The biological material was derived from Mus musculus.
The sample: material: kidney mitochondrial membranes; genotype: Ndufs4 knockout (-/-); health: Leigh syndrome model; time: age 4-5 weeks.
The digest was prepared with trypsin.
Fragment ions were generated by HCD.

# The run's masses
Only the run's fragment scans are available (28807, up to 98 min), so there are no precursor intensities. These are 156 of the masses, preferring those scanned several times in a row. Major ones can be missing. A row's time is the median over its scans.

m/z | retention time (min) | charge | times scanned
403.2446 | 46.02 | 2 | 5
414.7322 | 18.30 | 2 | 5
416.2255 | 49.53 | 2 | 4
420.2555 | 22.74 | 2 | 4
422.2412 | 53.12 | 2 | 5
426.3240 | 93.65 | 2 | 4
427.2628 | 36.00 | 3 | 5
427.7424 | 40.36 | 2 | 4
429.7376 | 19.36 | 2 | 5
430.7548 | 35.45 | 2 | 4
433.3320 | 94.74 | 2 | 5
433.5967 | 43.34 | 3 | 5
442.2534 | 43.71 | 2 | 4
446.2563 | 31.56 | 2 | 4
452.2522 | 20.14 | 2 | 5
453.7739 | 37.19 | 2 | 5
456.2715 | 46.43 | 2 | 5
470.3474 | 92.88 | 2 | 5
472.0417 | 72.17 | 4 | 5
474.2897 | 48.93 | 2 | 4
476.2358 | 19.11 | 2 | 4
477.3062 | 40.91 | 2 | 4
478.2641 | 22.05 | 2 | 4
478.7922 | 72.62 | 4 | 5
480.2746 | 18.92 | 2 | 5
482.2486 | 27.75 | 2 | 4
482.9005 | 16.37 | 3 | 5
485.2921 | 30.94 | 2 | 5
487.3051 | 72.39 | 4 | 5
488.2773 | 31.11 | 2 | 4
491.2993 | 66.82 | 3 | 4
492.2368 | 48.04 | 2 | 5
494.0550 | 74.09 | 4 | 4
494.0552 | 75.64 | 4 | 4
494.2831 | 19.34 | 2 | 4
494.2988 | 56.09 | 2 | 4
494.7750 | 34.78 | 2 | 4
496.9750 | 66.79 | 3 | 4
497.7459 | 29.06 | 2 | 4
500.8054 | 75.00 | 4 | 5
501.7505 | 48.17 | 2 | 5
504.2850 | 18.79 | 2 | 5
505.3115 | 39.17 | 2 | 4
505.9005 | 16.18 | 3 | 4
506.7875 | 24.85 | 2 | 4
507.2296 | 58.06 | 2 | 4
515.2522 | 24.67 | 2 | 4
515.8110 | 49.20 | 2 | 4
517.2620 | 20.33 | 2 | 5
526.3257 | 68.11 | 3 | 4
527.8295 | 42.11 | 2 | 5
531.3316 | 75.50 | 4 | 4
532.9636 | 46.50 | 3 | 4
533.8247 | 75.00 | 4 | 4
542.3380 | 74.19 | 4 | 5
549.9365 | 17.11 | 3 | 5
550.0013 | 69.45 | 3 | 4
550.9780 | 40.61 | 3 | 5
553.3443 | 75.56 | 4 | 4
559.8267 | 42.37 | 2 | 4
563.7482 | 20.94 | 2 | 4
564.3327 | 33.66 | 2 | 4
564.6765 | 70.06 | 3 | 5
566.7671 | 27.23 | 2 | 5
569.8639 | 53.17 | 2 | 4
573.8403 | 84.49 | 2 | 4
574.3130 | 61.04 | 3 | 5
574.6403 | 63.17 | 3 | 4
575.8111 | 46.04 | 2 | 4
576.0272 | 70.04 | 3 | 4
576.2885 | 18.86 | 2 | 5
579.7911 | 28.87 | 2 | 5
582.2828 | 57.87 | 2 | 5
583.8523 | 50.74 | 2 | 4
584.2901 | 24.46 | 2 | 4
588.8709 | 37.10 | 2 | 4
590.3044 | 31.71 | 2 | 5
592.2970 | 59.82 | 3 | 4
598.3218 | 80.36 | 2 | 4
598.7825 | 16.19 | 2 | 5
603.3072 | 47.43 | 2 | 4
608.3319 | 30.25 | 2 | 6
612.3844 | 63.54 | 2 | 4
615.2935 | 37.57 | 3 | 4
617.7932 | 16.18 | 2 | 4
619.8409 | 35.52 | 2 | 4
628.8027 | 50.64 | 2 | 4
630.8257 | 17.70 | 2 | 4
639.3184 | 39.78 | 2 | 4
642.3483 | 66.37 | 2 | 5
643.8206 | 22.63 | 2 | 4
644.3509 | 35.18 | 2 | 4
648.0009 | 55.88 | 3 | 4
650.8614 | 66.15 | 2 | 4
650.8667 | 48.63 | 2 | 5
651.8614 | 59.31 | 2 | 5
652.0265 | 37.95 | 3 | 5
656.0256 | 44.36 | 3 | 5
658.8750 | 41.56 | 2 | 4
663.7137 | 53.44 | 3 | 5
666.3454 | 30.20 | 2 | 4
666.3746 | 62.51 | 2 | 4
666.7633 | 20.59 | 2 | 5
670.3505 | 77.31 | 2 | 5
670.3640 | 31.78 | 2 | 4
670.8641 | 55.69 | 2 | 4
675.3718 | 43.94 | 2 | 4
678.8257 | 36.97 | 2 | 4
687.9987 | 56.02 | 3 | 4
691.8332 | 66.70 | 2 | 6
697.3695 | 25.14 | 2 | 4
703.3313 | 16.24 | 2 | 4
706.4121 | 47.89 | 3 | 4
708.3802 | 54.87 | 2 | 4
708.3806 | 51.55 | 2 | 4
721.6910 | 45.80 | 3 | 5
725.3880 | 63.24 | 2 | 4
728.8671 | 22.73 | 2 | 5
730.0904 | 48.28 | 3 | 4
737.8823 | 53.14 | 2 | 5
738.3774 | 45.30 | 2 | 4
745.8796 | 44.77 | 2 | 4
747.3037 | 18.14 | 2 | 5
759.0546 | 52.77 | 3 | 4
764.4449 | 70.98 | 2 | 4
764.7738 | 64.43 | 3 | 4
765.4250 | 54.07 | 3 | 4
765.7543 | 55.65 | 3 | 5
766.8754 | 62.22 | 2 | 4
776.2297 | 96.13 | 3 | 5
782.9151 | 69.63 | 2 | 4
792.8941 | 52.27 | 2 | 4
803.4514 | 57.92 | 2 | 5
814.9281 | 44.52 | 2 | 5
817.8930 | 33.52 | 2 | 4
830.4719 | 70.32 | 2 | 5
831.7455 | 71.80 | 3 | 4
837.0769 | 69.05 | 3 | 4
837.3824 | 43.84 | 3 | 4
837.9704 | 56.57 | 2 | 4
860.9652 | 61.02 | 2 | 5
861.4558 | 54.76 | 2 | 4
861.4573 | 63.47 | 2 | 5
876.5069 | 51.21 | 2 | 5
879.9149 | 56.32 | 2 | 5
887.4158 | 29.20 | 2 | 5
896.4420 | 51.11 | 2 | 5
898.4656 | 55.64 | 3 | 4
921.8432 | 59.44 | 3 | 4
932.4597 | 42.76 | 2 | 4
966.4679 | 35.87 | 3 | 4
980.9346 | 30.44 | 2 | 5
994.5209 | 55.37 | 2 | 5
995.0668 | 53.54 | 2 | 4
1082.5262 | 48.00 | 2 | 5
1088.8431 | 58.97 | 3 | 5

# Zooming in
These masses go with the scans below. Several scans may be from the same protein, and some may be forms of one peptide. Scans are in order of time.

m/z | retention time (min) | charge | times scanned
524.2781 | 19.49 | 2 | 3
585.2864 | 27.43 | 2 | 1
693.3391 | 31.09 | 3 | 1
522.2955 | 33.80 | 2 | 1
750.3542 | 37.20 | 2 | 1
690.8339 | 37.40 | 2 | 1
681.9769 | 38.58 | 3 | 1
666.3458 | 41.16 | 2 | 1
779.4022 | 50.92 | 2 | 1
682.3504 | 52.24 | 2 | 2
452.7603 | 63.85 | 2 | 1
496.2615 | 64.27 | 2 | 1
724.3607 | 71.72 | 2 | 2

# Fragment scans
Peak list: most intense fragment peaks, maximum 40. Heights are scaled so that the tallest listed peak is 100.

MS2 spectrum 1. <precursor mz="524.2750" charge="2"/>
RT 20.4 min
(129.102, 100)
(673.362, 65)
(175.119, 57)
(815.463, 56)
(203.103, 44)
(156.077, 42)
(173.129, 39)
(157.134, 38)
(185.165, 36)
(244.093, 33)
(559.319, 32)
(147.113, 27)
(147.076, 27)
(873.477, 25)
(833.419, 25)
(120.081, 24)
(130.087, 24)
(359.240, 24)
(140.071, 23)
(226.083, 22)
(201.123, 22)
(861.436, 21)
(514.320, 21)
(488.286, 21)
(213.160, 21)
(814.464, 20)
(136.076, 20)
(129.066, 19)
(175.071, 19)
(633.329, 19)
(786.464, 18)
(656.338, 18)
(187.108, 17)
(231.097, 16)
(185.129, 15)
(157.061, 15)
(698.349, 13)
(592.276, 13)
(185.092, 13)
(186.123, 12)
Peptide: SSSLNAEAIR
Est. probability: 99%
Peak labels:
m/z 147.076: a2+
m/z 157.061: b2-H2O+
m/z 175.071: b2+
m/z 175.119: y1+
m/z 244.093: b3-H2O+
m/z 359.240: y3+
m/z 488.286: y4+
m/z 559.319: y5+
m/z 656.338: y6-NH3+
m/z 673.362: y6+
m/z 873.477: y8+

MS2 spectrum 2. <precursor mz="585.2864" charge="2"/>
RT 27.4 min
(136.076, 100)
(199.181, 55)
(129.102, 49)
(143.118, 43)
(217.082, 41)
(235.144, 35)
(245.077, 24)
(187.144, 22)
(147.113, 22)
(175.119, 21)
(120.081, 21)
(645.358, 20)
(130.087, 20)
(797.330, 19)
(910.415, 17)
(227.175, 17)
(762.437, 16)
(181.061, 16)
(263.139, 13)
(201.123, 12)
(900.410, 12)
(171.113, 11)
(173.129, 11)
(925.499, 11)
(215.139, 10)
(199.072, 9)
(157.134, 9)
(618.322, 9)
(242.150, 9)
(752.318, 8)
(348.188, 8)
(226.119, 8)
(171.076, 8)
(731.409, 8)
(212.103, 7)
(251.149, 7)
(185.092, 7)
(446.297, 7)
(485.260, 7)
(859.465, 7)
Peptide: DEYSTQSLVK
Est. probability: 75%
Peak labels:
m/z 129.102: y1-H2O+
m/z 130.087: y1-NH3+
m/z 136.076: imm Y
m/z 147.113: y1+
m/z 217.082: a2+
m/z 245.077: b2+
m/z 446.297: y4+
m/z 762.437: y7+
m/z 925.499: y8+

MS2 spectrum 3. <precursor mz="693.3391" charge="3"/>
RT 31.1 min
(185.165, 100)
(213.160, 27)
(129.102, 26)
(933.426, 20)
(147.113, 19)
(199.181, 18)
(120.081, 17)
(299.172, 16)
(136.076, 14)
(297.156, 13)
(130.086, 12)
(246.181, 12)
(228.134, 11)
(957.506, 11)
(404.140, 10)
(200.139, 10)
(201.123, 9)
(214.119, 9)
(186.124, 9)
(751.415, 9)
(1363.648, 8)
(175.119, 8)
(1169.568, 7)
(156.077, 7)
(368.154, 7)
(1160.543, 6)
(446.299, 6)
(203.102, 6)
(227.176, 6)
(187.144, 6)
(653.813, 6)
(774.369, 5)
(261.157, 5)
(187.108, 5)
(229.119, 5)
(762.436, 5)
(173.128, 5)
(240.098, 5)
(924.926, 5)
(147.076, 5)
Peptide: IVSSNDVGHDEYSTQSLVK
Est. probability: 90%
Peak labels:
m/z 129.102: y1-H2O+
m/z 130.086: y1-NH3+
m/z 136.076: imm Y
m/z 147.113: y1+
m/z 173.128: int. SL-CO
m/z 185.165: a2+
m/z 187.108: int. VS
m/z 201.123: int. SL
m/z 213.160: b2+
m/z 246.181: y2+
m/z 404.140: int. SSND
m/z 446.299: y4+
m/z 653.813: y11++
m/z 762.436: y7+
m/z 933.426: y17++
m/z 1169.568: y10+
m/z 1363.648: y12+

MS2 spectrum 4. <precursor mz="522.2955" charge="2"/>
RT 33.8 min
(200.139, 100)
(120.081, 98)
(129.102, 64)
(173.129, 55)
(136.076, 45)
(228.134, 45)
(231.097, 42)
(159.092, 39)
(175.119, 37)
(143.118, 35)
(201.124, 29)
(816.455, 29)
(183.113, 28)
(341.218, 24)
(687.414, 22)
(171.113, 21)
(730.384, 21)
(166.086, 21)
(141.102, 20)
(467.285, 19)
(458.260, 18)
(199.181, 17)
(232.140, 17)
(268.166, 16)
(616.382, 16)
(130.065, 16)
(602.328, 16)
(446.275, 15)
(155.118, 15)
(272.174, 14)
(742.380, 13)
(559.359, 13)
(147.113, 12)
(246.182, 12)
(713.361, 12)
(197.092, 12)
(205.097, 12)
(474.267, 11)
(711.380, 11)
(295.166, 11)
Peptide: NLEQLSAIR
Est. probability: 99%
Peak labels:
m/z 175.119: y1+
m/z 200.139: a2+
m/z 228.134: b2+
m/z 446.275: y4+
m/z 559.359: y5+
m/z 687.414: y6+
m/z 816.455: y7+

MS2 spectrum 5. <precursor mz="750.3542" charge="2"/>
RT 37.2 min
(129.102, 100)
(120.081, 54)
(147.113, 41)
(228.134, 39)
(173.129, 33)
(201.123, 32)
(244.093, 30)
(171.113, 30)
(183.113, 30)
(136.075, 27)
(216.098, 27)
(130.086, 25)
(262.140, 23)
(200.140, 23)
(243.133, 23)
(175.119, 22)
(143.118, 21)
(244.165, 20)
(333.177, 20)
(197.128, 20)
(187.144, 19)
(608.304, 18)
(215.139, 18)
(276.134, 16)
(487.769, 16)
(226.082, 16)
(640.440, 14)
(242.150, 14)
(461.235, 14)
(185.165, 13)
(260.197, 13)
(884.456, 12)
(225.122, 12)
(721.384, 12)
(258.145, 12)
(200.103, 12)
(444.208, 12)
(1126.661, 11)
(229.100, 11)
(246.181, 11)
Peptide: LSDGNEYLFQAKD
Est. probability: 99%
Peak labels:
m/z 120.081: imm F
m/z 136.075: imm Y
m/z 173.129: a2+
m/z 183.113: b2-H2O+
m/z 201.123: b2+
m/z 262.140: y2+
m/z 333.177: y3+
m/z 444.208: y4-NH3+
m/z 461.235: y4+
m/z 608.304: y5+
m/z 721.384: y6+
m/z 884.456: y7+

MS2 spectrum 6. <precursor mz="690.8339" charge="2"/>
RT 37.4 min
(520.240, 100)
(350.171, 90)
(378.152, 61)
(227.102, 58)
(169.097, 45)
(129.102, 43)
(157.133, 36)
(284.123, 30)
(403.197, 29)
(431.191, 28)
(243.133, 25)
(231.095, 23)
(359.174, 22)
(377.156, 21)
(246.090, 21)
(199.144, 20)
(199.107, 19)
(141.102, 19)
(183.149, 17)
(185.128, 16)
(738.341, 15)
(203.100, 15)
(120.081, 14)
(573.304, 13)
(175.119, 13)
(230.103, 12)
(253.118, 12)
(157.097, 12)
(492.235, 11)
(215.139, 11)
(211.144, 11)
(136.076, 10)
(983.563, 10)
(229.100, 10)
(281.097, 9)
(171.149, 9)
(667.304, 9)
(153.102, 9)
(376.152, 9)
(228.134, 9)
Peptide: AIETDIAAYEER
Est. probability: 55%
Peak labels:
m/z 136.076: imm Y
m/z 157.133: a2+
m/z 175.119: y1+
m/z 185.128: b2+
m/z 667.304: y5+
m/z 738.341: y6+

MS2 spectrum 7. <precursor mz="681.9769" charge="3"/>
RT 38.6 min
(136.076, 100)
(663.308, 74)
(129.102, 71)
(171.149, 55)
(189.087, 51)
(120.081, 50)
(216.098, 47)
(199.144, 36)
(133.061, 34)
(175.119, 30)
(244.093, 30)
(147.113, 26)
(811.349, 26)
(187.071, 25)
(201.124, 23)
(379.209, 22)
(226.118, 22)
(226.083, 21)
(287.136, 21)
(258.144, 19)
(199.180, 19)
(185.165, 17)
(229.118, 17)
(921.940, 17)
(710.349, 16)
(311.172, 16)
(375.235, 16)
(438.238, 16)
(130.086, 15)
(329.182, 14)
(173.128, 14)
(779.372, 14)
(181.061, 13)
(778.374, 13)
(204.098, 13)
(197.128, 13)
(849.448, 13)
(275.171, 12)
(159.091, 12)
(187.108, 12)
Peptide: ENIKNEIDNYEEDYQK
Est. probability: 90%
Peak labels:
m/z 129.102: y1-H2O+
m/z 130.086: y1-NH3+
m/z 136.076: imm Y
m/z 147.113: y1+
m/z 216.098: a2+
m/z 226.083: b2-H2O+
m/z 244.093: b2+
m/z 258.144: y2-NH3+
m/z 275.171: y2+
m/z 329.182: a3+
m/z 438.238: y3+
m/z 710.349: b6-H2O+
m/z 811.349: y6+

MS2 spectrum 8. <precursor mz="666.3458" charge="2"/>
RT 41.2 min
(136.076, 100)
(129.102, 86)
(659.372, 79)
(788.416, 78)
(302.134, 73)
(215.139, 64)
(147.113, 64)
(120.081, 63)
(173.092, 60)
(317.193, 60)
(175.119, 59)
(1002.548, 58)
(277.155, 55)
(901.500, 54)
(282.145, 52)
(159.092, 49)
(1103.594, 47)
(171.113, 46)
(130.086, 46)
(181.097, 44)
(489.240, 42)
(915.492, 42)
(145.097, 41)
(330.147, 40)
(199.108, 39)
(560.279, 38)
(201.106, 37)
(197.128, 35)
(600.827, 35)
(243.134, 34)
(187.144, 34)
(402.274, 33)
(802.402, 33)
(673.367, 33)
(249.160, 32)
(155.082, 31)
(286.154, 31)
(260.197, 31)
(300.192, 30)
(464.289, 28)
Peptide: MPTTLEGAEAAIK
Est. probability: 99%
Peak labels:
m/z 129.102: y1-H2O+
m/z 130.086: y1-NH3+
m/z 147.113: y1+
m/z 201.106: a2+
m/z 260.197: y2+
m/z 330.147: b3+
m/z 402.274: y4+
m/z 600.827: y12++
m/z 659.372: y7+
m/z 788.416: y8+
m/z 901.500: y9+
m/z 1002.548: y10+
m/z 1103.594: y11+

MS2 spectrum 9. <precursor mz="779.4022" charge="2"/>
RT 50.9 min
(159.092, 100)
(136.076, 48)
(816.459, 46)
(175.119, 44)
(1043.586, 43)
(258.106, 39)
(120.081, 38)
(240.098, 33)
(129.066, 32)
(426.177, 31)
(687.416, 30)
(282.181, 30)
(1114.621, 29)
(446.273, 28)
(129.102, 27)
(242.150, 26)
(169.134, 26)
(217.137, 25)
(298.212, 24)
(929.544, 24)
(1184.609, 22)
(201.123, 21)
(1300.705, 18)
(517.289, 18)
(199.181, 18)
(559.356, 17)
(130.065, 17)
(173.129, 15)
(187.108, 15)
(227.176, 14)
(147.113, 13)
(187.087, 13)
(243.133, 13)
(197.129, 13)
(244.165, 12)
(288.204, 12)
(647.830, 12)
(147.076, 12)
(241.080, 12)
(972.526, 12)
Compared with scan 4, the neutral mass is about 514.21 Da heavier. Recurring here: scan 4's y1+, y4+, y5+, y6+ and y7+.
Peptide: EQWANLEQLSAIR
Est. probability: 99%
Peak labels:
m/z 159.092: imm W
m/z 173.129: int. LS-CO
m/z 175.119: y1+
m/z 201.123: int. LS
m/z 240.098: b2-H2O+
m/z 241.080: b2-NH3+
m/z 242.150: int. QL
m/z 243.133: int. LE
m/z 258.106: b2+
m/z 288.204: y2+
m/z 426.177: b3-H2O+
m/z 446.273: y4+
m/z 559.356: y5+
m/z 687.416: y6+
m/z 816.459: y7+
m/z 929.544: y8+
m/z 1043.586: y9+
m/z 1114.621: y10+
m/z 1300.705: y11+

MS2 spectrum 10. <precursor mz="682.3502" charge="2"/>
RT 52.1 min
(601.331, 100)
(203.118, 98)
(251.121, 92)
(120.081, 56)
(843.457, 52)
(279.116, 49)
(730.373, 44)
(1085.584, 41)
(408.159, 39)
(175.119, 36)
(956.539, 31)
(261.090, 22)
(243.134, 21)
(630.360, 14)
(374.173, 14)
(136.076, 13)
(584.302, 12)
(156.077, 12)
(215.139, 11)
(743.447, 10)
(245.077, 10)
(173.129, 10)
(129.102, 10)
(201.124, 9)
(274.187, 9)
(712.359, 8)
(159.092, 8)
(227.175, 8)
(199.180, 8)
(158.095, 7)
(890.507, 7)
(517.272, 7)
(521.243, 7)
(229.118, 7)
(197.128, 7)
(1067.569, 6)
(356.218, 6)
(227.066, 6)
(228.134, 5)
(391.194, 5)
Peptide: FMELLEPLSER
Est. probability: 99%
Peak labels:
m/z 120.081: imm F
m/z 158.095: y1-NH3+
m/z 173.129: int. LS-CO
m/z 175.119: y1+
m/z 199.180: int. LL-CO
m/z 201.124: int. LS
m/z 215.139: int. EL-CO
m/z 227.175: int. LL
m/z 243.134: int. EL
m/z 251.121: a2+
m/z 261.090: int. ME
m/z 279.116: b2+
m/z 356.218: int. ELL
m/z 374.173: int. MEL
m/z 391.194: y3+
m/z 408.159: b3+
m/z 521.243: b4+
m/z 584.302: y5-NH3+
m/z 601.331: y5+
m/z 712.359: y6-H2O+
m/z 730.373: y6+
m/z 843.457: y7+
m/z 956.539: y8+
m/z 1067.569: y9-H2O+
m/z 1085.584: y9+

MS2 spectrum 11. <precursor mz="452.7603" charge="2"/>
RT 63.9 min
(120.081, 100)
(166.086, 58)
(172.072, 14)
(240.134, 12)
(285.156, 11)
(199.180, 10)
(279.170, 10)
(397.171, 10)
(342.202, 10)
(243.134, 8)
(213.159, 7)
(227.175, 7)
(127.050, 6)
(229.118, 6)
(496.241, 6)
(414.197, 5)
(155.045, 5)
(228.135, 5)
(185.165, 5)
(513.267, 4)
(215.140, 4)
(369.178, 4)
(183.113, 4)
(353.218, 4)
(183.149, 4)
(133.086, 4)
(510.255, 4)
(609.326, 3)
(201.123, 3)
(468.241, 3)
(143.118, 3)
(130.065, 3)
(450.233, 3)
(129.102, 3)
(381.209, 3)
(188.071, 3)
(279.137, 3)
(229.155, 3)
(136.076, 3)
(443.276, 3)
Peptide: GNLEVLLF
Est. probability: 99%
Peak labels:
m/z 120.081: imm F
m/z 155.045: b2-NH3+
m/z 166.086: y1+
m/z 172.072: b2+
m/z 185.165: int. VL-CO
m/z 199.180: int. LL-CO
m/z 201.123: int. EV-CO
m/z 213.159: int. VL
m/z 215.140: int. LE-CO
m/z 227.175: int. LL
m/z 228.135: int. NL
m/z 229.118: int. EV
m/z 243.134: int. LE
m/z 279.170: y2+
m/z 285.156: b3+
m/z 342.202: int. LEV
m/z 397.171: b4-NH3+
m/z 414.197: b4+
m/z 496.241: b5-NH3+
m/z 513.267: b5+
m/z 609.326: b6-NH3+

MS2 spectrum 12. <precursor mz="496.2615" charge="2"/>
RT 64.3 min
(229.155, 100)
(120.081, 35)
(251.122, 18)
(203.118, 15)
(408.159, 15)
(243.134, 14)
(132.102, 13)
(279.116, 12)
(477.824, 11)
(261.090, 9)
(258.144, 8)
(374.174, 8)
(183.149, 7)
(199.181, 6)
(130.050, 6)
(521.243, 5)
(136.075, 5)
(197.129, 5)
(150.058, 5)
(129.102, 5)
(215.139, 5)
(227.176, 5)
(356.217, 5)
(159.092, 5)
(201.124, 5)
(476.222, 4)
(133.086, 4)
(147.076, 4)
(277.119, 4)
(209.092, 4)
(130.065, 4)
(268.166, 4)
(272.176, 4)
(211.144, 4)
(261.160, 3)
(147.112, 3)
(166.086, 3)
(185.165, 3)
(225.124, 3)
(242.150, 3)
Compared with scan 10, the neutral mass is about 372.18 Da lighter. Shared peaks include that scan's b2+, b3+ and b4+. Shifted by that mass: that scan's y5+ to 229.155 (y2+ here).
Peptide: FMELLEPL
Est. probability: 98%
Peak labels:
m/z 120.081: imm F
m/z 132.102: y1+
m/z 199.181: int. LL-CO
m/z 211.144: y2-H2O+
m/z 215.139: int. EL-CO
m/z 225.124: int. EL-H2O
m/z 227.176: int. LL
m/z 229.155: y2+
m/z 243.134: int. EL
m/z 251.122: a2+
m/z 261.090: int. ME
m/z 279.116: b2+
m/z 356.217: int. ELL
m/z 374.174: int. MEL
m/z 408.159: b3+
m/z 521.243: b4+

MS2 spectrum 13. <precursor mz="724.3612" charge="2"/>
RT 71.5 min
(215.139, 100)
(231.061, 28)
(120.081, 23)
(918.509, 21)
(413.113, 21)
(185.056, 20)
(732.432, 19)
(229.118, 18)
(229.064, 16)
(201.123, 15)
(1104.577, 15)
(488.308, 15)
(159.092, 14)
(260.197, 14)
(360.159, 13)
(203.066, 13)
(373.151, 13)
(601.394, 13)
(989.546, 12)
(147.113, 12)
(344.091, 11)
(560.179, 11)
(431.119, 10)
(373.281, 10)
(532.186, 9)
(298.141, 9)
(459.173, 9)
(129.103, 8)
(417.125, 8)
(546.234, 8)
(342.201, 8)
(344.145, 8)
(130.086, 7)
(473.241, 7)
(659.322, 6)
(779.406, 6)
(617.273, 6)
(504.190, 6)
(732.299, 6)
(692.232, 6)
Peptide: DDIDAWMLDILK
Est. probability: 99%
Peak labels:
m/z 129.103: y1-H2O+
m/z 130.086: y1-NH3+
m/z 147.113: y1+
m/z 159.092: imm W
m/z 203.066: a2+
m/z 231.061: b2+
m/z 260.197: y2+
m/z 342.201: int. LDI
m/z 344.145: b3+
m/z 360.159: int. MLD
m/z 373.151: int. DAW
m/z 373.281: y3+
m/z 459.173: b4+
m/z 473.241: int. MLDI
m/z 488.308: y4+
m/z 504.190: int. DAWM
m/z 546.234: int. WMLD
m/z 601.394: y5+
m/z 732.432: y6+
m/z 918.509: y7+
m/z 989.546: y8+
m/z 1104.577: y9+

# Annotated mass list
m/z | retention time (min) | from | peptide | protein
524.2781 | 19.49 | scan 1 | SSSLNAEAIR | Sptbn1
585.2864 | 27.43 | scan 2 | DEYSTQSLVK (uncertain) | Sptbn1, if the peptide is right
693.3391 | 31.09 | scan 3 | IVSSNDVGHDEYSTQSLVK | Sptbn1
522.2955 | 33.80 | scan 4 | NLEQLSAIR | Sptbn1
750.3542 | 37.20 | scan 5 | LSDGNEYLFQAKD | Sptbn1
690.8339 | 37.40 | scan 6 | AIETDIAAYEER (uncertain) | Sptbn1, if the peptide is right
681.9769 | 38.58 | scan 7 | ENIKNEIDNYEEDYQK | Sptbn1
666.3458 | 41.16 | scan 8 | MPTTLEGAEAAIK | Sptbn1
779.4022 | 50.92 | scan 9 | EQWANLEQLSAIR | Sptbn1
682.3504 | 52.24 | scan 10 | FMELLEPLSER | Sptbn1
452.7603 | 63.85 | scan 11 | GNLEVLLF | Sptbn1 (or a close relative)
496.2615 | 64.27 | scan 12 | FMELLEPL | Sptbn1
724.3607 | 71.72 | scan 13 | DDIDAWMLDILK | Sptbn1

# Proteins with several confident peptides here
- Scans 1, 3, 4, 5, 7, 8, 9, 10, 11, 12 and 13: 11 peptides of Spectrin beta chain, non-erythrocytic 1 (Sptbn1, Q62261). These scans cover residues 360-367, 724-736, 754-784, 1105-1120, 1197-1209, 1467-1477, 1555-1564 and 2278-2290 of its 2363 residues. 1 of the peptides could also come from a close relative. Scans 2 and 6 may belong here too.